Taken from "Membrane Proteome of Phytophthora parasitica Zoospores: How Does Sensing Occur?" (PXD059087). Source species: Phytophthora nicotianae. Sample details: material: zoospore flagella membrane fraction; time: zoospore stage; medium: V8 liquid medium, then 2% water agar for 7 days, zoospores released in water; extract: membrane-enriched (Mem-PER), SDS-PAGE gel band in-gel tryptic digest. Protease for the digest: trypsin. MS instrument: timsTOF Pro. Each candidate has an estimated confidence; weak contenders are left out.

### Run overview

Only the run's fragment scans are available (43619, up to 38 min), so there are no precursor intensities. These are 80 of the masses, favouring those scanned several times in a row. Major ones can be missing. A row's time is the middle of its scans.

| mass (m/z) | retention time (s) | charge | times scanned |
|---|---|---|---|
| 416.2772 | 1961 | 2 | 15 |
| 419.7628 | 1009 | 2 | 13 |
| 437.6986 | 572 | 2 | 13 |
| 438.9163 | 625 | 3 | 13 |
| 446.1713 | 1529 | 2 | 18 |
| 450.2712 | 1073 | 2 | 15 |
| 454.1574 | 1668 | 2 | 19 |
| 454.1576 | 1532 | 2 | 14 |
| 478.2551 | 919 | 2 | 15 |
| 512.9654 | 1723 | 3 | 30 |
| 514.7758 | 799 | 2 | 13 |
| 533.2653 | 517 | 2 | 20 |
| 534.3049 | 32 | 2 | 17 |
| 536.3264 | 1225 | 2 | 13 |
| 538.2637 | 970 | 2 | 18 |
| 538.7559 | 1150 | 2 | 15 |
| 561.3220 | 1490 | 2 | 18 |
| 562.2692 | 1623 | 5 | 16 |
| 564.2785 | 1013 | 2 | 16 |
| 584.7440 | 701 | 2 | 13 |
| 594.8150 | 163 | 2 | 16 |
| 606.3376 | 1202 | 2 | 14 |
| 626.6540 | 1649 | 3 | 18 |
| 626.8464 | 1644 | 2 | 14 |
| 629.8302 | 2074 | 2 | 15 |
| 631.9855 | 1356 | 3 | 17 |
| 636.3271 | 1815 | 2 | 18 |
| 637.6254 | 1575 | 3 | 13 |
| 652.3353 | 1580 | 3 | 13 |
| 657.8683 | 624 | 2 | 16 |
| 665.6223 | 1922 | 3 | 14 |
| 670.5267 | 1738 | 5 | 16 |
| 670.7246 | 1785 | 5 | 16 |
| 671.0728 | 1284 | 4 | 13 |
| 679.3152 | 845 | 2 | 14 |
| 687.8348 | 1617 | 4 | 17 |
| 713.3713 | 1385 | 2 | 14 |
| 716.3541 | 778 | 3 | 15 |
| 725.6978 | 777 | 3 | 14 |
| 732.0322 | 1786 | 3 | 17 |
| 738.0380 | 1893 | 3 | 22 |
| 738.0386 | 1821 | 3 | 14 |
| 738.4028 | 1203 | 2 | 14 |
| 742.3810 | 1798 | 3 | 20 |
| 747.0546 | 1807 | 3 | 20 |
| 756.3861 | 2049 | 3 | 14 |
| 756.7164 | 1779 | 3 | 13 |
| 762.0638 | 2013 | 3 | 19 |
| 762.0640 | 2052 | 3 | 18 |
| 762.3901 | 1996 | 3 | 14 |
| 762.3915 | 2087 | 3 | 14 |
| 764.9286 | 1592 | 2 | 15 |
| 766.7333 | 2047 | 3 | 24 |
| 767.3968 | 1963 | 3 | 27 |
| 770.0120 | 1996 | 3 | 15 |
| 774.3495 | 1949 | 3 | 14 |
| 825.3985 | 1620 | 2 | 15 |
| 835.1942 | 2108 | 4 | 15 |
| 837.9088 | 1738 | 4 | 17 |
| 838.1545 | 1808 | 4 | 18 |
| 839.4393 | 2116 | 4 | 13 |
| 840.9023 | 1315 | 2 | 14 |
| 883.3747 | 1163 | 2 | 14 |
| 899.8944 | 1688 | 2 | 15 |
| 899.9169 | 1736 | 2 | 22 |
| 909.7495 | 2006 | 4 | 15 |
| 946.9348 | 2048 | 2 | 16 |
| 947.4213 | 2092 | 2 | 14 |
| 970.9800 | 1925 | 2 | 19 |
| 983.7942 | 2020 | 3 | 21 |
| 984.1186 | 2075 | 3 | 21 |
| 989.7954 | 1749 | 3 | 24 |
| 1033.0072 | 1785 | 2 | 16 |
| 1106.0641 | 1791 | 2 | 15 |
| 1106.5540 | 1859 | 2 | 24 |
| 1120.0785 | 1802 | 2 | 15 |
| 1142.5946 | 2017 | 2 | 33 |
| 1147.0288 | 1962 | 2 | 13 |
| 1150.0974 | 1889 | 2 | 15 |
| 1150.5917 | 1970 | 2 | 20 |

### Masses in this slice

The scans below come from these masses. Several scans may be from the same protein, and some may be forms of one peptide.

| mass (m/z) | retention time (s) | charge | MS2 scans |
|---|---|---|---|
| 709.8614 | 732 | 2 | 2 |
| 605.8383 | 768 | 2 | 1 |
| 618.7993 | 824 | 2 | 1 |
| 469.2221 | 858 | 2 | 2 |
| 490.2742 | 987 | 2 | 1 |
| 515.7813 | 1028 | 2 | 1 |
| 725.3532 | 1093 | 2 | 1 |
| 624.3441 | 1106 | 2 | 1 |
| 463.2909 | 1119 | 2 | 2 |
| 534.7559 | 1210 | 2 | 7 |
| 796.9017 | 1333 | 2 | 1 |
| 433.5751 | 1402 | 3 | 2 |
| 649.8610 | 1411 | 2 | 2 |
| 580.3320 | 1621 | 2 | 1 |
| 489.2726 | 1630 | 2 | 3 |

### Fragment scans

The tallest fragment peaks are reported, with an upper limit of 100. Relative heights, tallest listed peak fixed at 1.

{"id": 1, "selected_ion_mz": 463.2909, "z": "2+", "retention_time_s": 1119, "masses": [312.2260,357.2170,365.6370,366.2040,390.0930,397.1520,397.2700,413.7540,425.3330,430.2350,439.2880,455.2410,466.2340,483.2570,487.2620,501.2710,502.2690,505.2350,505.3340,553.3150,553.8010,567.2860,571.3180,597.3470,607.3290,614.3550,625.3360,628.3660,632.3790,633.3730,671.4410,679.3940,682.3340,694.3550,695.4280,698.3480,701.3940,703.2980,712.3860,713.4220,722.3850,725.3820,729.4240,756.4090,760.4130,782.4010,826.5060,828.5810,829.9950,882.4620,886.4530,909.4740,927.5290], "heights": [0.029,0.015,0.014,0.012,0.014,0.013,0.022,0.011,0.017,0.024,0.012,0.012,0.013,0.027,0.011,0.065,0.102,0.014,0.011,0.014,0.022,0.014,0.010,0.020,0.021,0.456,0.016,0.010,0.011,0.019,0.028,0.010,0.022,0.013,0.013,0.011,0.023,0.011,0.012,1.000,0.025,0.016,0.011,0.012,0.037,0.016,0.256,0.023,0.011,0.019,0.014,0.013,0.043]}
Top hit: VLVIAEGPK - 0.99
Interpreted peaks:
m/z 713.4220: y7
m/z 614.3550: y6
m/z 826.5060: y8
m/z 501.2710: y5
m/z 312.2260: b3
m/z 483.2570: y5-H2O
m/z 430.2350: y4
m/z 357.2170: y7 2+
m/z 413.7540: y8 2+

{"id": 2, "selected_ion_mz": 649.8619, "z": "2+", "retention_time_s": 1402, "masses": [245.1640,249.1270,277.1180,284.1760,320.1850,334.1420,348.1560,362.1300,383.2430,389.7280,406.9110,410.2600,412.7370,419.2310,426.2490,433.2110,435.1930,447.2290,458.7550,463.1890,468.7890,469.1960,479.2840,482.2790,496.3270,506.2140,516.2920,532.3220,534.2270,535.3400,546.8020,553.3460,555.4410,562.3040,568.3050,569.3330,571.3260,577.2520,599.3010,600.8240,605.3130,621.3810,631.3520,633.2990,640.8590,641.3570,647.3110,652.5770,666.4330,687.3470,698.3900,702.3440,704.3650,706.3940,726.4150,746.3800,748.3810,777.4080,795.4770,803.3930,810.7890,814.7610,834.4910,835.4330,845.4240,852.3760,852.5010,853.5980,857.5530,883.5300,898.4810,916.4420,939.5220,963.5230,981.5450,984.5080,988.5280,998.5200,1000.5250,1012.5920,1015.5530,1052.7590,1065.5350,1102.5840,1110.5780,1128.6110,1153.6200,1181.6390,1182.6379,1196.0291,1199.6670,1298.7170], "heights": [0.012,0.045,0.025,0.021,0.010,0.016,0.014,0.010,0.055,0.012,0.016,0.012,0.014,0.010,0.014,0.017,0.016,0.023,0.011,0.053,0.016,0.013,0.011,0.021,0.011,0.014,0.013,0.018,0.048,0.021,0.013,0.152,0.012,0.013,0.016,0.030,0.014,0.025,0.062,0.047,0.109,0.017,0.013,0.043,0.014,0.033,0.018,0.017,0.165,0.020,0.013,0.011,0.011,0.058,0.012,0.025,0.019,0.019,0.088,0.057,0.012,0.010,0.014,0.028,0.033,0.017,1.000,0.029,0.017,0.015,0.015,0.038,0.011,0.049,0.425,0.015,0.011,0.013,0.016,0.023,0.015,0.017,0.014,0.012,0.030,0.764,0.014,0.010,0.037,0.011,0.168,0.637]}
Top hit: VAFEGEIGIVHK - 0.99
Interpreted peaks:
m/z 852.5010: y8
m/z 1128.6110: y10
m/z 1298.7170: prec
m/z 981.5450: y9
m/z 1199.6670: y11
m/z 666.4330: y6
m/z 553.3460: y5
m/z 795.4770: y7
m/z 803.3930: b8
m/z 383.2430: y3
m/z 463.1890: internal-FEGE
m/z 963.5230: y9-H2O
m/z 249.1270: internal-FE-CO
m/z 633.2990: b6
m/z 1182.6379: y11-NH3
m/z 641.3570: prec-NH3 2+
m/z 277.1180: internal-FE
m/z 746.3800: b7
m/z 447.2290: b4
m/z 284.1760: y2
m/z 334.1420: internal-FEG
m/z 1015.5530: b10
m/z 898.4810: b9-H2O
m/z 640.8590: prec-H2O 2+
m/z 348.1560: internal-AFE
m/z 834.4910: y8-H2O
m/z 389.7280: y7-NH3 2+
m/z 496.3270: y4
m/z 1181.6390: y11-H2O
m/z 419.2310: a4

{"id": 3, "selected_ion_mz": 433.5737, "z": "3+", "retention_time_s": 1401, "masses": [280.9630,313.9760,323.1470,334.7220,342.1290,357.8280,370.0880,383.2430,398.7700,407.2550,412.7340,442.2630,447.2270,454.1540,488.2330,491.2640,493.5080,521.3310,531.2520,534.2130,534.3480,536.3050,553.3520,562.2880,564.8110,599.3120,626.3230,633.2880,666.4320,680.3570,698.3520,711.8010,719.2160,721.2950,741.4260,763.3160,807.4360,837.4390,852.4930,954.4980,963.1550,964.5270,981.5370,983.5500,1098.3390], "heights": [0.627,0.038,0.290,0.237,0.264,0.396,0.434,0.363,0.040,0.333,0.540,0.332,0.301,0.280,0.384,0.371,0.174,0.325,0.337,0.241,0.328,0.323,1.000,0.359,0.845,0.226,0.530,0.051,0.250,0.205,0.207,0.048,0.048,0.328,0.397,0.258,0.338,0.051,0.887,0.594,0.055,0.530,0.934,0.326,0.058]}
The same neutral mass as scan 2, in a different charge state and at about the same time. Recurring here: that scan's b4, b6, y3, y5, y6, y8 and y9.
Top hit: VAFEGEIGIVHK - 0.99
Interpreted peaks:
m/z 553.3520: y5
m/z 981.5370: y9
m/z 852.4930: y8
m/z 564.8110: y10 2+
m/z 964.5270: y9-NH3
m/z 491.2640: y9 2+
m/z 383.2430: y3
m/z 447.2270: b4
m/z 666.4320: y6
m/z 633.2880: b6

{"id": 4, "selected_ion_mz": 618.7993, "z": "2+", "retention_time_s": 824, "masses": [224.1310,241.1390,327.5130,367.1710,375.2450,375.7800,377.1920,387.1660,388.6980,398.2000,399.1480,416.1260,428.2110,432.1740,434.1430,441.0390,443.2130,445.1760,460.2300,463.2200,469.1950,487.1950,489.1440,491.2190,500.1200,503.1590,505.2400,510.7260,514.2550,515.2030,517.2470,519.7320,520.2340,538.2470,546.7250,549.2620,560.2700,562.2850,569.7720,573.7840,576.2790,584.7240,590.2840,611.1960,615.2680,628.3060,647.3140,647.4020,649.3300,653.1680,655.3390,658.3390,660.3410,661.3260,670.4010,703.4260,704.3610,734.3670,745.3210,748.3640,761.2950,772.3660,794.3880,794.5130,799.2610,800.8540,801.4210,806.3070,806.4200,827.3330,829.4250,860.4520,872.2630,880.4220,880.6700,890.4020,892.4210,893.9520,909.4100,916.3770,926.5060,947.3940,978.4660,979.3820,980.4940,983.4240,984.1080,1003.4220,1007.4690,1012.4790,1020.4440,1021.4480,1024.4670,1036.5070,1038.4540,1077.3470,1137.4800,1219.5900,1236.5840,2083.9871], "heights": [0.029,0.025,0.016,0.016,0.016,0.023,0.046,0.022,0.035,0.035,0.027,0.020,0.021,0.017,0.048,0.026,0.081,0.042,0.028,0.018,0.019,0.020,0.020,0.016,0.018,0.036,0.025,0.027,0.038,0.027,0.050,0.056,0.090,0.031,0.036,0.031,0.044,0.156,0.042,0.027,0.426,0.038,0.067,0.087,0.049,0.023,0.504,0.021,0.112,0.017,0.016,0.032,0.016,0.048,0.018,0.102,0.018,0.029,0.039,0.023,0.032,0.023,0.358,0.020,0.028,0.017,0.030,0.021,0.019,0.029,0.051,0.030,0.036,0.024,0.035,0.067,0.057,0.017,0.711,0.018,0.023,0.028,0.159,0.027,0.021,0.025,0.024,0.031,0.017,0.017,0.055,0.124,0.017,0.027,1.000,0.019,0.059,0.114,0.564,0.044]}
Top hit: VVEDFAAENSR - 0.99
Interpreted peaks:
m/z 1038.4540: y9
m/z 909.4100: y8
m/z 647.3140: y6
m/z 576.2790: y5
m/z 794.3880: y7
m/z 443.2130: b4
m/z 590.2840: b5
m/z 519.7320: y9 2+
m/z 1020.4440: y9-H2O
m/z 661.3260: b6
m/z 510.7260: y9-H2O 2+
m/z 505.2400: y4
m/z 491.2190: internal-VEDF

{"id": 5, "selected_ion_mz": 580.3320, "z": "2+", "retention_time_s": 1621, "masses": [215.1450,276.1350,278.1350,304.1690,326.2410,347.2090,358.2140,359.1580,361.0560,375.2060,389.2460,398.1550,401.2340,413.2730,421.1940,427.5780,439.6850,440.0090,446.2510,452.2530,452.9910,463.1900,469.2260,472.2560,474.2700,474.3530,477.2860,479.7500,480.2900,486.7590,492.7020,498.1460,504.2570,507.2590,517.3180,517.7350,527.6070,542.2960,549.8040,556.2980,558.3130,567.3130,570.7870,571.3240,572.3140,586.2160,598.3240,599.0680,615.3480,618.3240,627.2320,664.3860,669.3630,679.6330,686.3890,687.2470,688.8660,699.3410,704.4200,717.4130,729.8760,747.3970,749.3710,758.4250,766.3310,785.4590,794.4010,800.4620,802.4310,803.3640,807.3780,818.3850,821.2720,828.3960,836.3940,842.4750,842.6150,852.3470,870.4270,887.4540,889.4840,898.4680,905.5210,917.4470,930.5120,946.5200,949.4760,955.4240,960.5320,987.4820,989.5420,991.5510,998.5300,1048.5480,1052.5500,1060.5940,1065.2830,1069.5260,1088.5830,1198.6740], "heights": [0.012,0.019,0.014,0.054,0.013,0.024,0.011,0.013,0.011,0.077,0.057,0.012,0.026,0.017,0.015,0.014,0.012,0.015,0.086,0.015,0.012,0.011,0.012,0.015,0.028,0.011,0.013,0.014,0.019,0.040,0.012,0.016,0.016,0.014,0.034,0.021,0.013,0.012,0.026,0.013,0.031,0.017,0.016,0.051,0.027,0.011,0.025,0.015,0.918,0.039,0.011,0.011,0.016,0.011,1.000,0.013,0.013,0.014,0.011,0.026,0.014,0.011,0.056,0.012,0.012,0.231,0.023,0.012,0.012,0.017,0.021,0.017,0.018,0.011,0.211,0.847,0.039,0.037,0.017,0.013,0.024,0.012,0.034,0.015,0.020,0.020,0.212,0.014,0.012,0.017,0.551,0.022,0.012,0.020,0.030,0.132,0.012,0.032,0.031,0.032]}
Top hit: VAFGVAPETLR - 0.99
Interpreted peaks:
m/z 686.3890: y6
m/z 615.3480: y5
m/z 842.4750: y8
m/z 989.5420: y9
m/z 785.4590: y7
m/z 1060.5940: y10
m/z 375.2060: b4
m/z 389.2460: y3
m/z 304.1690: internal-FGV
m/z 571.3240: prec-H2O 2+
m/z 486.7590: y9-NH3 2+
m/z 474.2700: b5
m/z 598.3240: y5-NH3
m/z 347.2090: a4
m/z 276.1350: internal-AFG
m/z 669.3630: y6-NH3

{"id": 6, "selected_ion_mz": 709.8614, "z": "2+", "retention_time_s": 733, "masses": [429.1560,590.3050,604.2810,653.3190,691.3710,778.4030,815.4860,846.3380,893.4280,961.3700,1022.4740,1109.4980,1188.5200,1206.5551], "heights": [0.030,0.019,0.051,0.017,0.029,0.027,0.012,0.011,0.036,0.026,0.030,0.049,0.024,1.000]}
Top hit: LVPSEDSTTQDVK - 0.99
Interpreted peaks:
m/z 1206.5551: y11
m/z 1109.4980: y10
m/z 893.4280: y8
m/z 1022.4740: y9
m/z 691.3710: y6
m/z 778.4030: y7
m/z 653.3190: y12 2+

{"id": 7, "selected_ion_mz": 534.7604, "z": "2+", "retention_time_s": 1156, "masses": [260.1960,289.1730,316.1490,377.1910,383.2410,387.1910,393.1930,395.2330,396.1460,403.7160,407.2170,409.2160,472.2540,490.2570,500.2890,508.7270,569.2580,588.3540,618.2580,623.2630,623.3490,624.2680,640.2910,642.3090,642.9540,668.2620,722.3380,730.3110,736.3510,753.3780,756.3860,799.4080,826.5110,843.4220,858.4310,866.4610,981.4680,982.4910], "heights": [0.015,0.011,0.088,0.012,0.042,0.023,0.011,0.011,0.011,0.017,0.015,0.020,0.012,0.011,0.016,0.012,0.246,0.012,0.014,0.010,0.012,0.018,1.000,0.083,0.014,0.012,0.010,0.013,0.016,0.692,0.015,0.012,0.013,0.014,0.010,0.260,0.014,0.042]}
Top hit: SDLIAC[Carbamidomethyl]AYR - 0.99
Interpreted peaks:
m/z 640.2910: y5
m/z 753.3780: y6
m/z 866.4610: y7
m/z 569.2580: y4
m/z 316.1490: b3
m/z 409.2160: y3
m/z 736.3510: y6-NH3
m/z 981.4680: y8
m/z 377.1910: y6 2+
m/z 623.2630: y5-NH3

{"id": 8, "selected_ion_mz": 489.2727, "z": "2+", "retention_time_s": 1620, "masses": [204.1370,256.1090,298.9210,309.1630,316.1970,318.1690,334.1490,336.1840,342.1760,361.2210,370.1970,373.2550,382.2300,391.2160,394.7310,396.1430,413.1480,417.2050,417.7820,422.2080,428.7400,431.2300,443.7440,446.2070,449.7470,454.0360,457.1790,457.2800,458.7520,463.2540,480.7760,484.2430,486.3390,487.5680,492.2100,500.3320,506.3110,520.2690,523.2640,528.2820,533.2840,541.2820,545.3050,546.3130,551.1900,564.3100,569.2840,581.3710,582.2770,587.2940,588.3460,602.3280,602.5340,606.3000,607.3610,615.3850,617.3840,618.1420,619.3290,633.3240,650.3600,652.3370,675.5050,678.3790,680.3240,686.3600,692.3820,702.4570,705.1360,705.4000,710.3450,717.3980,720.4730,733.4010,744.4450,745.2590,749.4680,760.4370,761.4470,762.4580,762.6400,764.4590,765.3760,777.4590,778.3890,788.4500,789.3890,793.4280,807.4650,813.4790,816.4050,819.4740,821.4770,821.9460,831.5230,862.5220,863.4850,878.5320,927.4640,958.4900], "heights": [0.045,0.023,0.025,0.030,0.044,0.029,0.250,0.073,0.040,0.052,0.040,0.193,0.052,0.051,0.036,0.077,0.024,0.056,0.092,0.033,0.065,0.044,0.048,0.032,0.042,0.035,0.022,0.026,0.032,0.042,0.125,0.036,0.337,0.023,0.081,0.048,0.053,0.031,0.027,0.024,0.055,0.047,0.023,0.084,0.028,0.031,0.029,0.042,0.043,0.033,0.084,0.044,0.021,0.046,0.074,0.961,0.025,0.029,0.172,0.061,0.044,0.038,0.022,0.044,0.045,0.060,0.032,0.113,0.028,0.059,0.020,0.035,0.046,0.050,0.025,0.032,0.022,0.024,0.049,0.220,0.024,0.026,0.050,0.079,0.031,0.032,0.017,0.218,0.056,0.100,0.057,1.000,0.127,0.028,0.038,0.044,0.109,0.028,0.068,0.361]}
Top hit: GTGFELVVR - 0.98
Interpreted peaks:
m/z 819.4740: y7
m/z 615.3850: y5
m/z 486.3390: y4
m/z 762.4580: y6
m/z 373.2550: y3
m/z 492.2100: b5
m/z 686.3600: b7-H2O
m/z 587.2940: b6-H2O
m/z 744.4450: y6-H2O

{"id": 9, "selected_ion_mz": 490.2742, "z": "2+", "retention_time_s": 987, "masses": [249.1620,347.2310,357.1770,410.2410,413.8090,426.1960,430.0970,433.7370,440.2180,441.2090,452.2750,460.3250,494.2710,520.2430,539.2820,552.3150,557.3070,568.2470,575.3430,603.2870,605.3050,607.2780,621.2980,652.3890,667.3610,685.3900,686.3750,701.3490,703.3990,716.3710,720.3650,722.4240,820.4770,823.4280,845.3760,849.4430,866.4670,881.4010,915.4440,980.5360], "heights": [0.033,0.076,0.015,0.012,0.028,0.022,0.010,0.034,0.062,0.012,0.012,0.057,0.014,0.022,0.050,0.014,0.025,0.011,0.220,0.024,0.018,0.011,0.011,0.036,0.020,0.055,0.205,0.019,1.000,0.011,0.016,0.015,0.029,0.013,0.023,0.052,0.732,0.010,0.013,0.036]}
Top hit: LYQDITVK - 0.90
Interpreted peaks:
m/z 703.3990: y6
m/z 866.4670: y7
m/z 575.3430: y5
m/z 686.3750: y6-NH3
m/z 347.2310: y3
m/z 685.3900: y6-H2O
m/z 849.4430: y7-NH3
m/z 433.7370: y7 2+
m/z 249.1620: a2
m/z 520.2430: b4
m/z 357.1770: internal-QDI
m/z 716.3710: b6-H2O

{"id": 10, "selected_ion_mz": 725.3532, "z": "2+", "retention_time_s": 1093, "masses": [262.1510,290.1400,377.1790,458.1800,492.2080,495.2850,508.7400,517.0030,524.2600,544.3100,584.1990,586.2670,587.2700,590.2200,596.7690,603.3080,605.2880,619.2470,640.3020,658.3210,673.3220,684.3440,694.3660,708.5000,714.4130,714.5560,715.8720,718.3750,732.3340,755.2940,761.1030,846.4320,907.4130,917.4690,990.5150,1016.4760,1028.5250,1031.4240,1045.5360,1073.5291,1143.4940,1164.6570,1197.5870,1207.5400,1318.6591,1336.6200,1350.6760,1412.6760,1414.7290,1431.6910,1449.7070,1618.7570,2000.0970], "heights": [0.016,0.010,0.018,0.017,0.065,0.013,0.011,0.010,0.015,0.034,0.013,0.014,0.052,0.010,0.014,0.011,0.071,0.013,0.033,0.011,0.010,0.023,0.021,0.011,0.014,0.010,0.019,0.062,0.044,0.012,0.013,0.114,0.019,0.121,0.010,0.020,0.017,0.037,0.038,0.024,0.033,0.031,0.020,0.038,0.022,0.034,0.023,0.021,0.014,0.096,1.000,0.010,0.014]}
Top hit: LGSM[Oxidation]QAQLLDDSR - 0.99
Interpreted peaks:
m/z 1449.7070: prec
m/z 917.4690: y8
m/z 846.4320: y7
m/z 605.2880: y5
m/z 492.2080: y4
m/z 718.3750: y6
m/z 732.3340: b7
m/z 1045.5360: y9
m/z 1336.6200: y12
m/z 640.3020: y11 2+
m/z 1073.5291: b10
m/z 377.1790: y3
m/z 262.1510: y2
m/z 586.2670: b6-H2O

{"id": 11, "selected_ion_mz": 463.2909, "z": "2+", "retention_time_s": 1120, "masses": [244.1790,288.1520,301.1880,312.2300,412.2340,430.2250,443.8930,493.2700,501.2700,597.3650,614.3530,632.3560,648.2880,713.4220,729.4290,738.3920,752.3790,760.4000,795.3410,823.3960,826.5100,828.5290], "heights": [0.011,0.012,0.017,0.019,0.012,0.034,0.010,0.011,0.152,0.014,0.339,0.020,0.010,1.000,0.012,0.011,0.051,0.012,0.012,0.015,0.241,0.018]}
Same precursor as scan 1 and at about the same time. Shared peaks include scan 1's b3, y4, y5, y6, y7 and y8.
Top hit: VLVIAEGPK - 0.99
Interpreted peaks:
m/z 713.4220: y7
m/z 614.3530: y6
m/z 826.5100: y8
m/z 501.2700: y5
m/z 430.2250: y4
m/z 312.2300: b3
m/z 301.1880: y3

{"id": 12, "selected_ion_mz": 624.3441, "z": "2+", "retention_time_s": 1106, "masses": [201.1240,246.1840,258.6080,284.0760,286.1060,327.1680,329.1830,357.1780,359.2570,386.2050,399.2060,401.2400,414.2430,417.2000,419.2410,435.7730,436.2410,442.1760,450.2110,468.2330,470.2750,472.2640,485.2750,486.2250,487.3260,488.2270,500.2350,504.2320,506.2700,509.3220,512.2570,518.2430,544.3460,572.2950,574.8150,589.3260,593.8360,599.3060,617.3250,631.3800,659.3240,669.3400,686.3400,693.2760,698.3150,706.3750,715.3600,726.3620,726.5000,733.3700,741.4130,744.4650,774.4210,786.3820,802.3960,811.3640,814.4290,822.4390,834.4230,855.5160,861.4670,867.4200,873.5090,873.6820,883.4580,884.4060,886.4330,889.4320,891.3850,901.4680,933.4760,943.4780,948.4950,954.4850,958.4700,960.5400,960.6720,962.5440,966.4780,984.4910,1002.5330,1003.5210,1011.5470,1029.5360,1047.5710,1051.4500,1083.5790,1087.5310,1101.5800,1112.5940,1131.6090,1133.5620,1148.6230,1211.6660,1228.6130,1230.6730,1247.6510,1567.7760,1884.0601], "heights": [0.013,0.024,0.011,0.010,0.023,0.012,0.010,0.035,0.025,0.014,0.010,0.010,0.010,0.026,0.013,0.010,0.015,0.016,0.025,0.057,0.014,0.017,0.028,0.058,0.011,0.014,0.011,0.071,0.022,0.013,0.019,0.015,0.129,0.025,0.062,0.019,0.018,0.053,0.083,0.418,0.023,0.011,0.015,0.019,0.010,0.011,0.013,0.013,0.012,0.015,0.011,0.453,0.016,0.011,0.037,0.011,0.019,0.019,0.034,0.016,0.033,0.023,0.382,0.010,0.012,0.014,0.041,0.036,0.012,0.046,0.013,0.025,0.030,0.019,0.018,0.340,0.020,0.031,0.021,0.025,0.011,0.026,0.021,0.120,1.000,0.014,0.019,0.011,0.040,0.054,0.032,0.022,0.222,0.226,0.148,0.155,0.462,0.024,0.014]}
Top hit: VTSSELSGQLVK - 0.99
Interpreted peaks:
m/z 1047.5710: y10
m/z 744.4650: y7
m/z 631.3800: y6
m/z 873.5090: y8
m/z 960.5400: y9
m/z 1148.6230: y11
m/z 544.3460: y5
m/z 504.2320: b5
m/z 574.8150: y11 2+
m/z 486.2250: b5-H2O
m/z 599.3060: b6-H2O
m/z 1101.5800: b11
m/z 889.4320: b9
m/z 357.1780: b4-H2O
m/z 417.2000: internal-SSEL
m/z 246.1840: y2
m/z 1083.5790: b11-H2O
m/z 472.2640: y9-NH3 2+
m/z 686.3400: b7-H2O
m/z 386.2050: internal-LSGQ
m/z 201.1240: b2
m/z 487.3260: y4

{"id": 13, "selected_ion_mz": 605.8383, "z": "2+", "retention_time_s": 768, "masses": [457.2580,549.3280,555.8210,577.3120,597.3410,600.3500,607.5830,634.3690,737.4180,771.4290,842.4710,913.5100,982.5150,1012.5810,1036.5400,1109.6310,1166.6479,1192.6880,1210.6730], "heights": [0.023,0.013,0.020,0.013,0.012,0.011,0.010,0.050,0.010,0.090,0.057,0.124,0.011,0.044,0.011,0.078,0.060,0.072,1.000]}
Top hit: TPVAAHQAFLR - 0.99
Interpreted peaks:
m/z 1210.6730: prec
m/z 913.5100: y8
m/z 771.4290: y6
m/z 1109.6310: y10
m/z 842.4710: y7
m/z 634.3690: y5
m/z 1012.5810: y9
m/z 457.2580: y8 2+
m/z 577.3120: b6
m/z 597.3410: prec-NH3 2+

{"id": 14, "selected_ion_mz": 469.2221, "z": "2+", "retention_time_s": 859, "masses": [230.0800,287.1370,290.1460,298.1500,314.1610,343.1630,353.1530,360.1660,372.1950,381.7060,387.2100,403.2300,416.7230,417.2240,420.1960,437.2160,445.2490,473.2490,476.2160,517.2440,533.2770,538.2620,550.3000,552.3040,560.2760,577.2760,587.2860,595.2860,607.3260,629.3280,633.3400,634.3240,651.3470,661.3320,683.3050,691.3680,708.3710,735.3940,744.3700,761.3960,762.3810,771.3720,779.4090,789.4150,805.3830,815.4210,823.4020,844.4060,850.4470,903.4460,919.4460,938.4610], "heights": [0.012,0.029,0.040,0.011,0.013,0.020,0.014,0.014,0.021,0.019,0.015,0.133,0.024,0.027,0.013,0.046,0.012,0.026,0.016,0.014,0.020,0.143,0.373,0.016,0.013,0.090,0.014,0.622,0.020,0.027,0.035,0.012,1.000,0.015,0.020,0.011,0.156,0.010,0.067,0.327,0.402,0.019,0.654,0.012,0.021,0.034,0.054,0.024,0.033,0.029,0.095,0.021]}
Top hit: GGDLGTFDR - 0.99
Interpreted peaks:
m/z 595.2860: y5
m/z 708.3710: y6
m/z 538.2620: y4
m/z 577.2760: y5-H2O
m/z 823.4020: y7
m/z 437.2160: y3
m/z 290.1460: y2
m/z 805.3830: y7-H2O
m/z 343.1630: b4
m/z 420.1960: y3-NH3
m/z 230.0800: b3
m/z 298.1500: y5 2+

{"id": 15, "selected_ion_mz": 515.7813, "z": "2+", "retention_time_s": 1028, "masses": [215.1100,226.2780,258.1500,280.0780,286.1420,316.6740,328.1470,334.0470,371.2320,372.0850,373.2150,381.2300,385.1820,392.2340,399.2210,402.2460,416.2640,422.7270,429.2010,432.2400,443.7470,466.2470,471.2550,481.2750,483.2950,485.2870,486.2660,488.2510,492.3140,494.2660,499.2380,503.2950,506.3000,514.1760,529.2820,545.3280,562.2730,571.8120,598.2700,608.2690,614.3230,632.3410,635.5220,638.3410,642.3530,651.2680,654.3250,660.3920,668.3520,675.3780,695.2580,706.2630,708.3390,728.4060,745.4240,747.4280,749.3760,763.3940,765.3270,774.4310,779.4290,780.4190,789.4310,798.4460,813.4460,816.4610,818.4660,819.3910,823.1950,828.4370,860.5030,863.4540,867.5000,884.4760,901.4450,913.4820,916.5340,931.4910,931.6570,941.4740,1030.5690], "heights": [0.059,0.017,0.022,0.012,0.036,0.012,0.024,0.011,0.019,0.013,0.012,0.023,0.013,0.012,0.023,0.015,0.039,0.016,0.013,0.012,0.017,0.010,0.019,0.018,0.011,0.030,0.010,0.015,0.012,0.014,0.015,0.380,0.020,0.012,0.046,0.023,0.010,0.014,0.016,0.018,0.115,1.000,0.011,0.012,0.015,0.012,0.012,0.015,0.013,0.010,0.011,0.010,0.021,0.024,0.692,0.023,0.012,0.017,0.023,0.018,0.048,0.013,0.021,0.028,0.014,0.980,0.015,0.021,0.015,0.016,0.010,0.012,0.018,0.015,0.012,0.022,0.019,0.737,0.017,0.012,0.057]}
Top hit: VDALESQLR - 0.99
Interpreted peaks:
m/z 632.3410: y5
m/z 816.4610: y7
m/z 931.4910: y8
m/z 745.4240: y6
m/z 503.2950: y4
m/z 614.3230: y5-H2O
m/z 416.2640: y3
m/z 286.1420: b3
m/z 485.2870: y4-H2O
m/z 798.4460: y7-H2O
m/z 728.4060: y6-NH3
m/z 399.2210: b4
m/z 258.1500: a3
m/z 913.4820: y8-H2O
m/z 371.2320: a4
m/z 429.2010: internal-DALE
m/z 373.2150: y6 2+
m/z 316.6740: y5 2+
m/z 486.2660: y4-NH3
m/z 466.2470: y8 2+

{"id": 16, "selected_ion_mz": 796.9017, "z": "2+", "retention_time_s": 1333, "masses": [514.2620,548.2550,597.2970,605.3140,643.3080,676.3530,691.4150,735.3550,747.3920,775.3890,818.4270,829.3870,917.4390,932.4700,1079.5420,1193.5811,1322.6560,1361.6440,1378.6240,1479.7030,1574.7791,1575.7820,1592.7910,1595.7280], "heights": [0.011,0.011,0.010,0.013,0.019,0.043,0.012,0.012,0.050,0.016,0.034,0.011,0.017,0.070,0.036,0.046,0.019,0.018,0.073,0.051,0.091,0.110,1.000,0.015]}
Top hit: LTGQNFNAAAEDTLK - 0.99
Interpreted peaks:
m/z 1592.7910: prec
m/z 932.4700: y9
m/z 1479.7030: y14
m/z 747.3920: y7
m/z 1193.5811: y11
m/z 676.3530: y6
m/z 1079.5420: y10
m/z 818.4270: y8
m/z 1361.6440: y13-NH3
m/z 917.4390: b9
m/z 605.3140: y5
m/z 829.3870: b8-NH3
m/z 514.2620: b5
m/z 597.2970: y11 2+

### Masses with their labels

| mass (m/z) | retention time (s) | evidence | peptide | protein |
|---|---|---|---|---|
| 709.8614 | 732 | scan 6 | LVPSEDSTTQDVK | Arrestin C-terminal-like domain-containing protein (W2JUQ7) |
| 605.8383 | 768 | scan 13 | TPVAAHQAFLR | Ribophorin II (W2IIR5) |
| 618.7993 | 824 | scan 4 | VVEDFAAENSR | D-3-phosphoglycerate dehydrogenase (W2MWF6) |
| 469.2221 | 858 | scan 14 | GGDLGTFDR | Peptidyl-prolyl cis-trans isomerase (W2IUN6) |
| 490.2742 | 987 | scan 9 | LYQDITVK | Arrestin C-terminal-like domain-containing protein (W2JUQ7) |
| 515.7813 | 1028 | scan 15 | VDALESQLR | Riboflavin synthase (W2NRX4) |
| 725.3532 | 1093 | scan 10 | LGSM[Oxidation]QAQLLDDSR | D-3-phosphoglycerate dehydrogenase (W2MWF6) |
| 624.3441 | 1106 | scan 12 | VTSSELSGQLVK | D-3-phosphoglycerate dehydrogenase (W2MWF6) |
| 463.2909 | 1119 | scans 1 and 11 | VLVIAEGPK | D-3-phosphoglycerate dehydrogenase (W2MWF6) |
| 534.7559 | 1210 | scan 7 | SDLIAC[Carbamidomethyl]AYR | Arrestin C-terminal-like domain-containing protein (W2JUQ7) |
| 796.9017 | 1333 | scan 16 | LTGQNFNAAAEDTLK | Ribophorin II (W2IIR5) |
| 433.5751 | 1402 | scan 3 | VAFEGEIGIVHK | Peptidyl-prolyl cis-trans isomerase (W2IUN6) |
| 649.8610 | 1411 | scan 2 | VAFEGEIGIVHK | Peptidyl-prolyl cis-trans isomerase (W2IUN6) |
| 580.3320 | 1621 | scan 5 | VAFGVAPETLR | Riboflavin synthase (W2NRX4) |
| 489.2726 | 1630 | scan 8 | GTGFELVVR | Riboflavin synthase (W2NRX4) |

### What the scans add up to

- Scans 1, 4, 10, 11 and 12: 4 peptides of D-3-phosphoglycerate dehydrogenase (L914_14097, W2MWF6). These scans cover residues 359-371, 375-395 and 878-888 of its 979 residues.
- Scans 2, 3 and 14: 2 peptides of Peptidyl-prolyl cis-trans isomerase (L915_10588, W2IUN6). These scans cover residues 78-86 and 96-107 of its 265 residues.
- Scans 5, 8 and 15: 3 peptides of Riboflavin synthase (L914_05315, W2NRX4). These scans cover residues 29-37, 68-78 and 212-220 of its 243 residues.
- Scans 6, 7 and 9: 3 peptides of Arrestin C-terminal-like domain-containing protein (L916_00577, W2JUQ7). These scans cover residues 172-184, 232-239 and 289-297 of its 338 residues.
- Scans 13 and 16: 2 peptides of Ribophorin II (AM587_10016709, W2IIR5). These scans cover residues 146-160 and 172-182 of its 393 residues.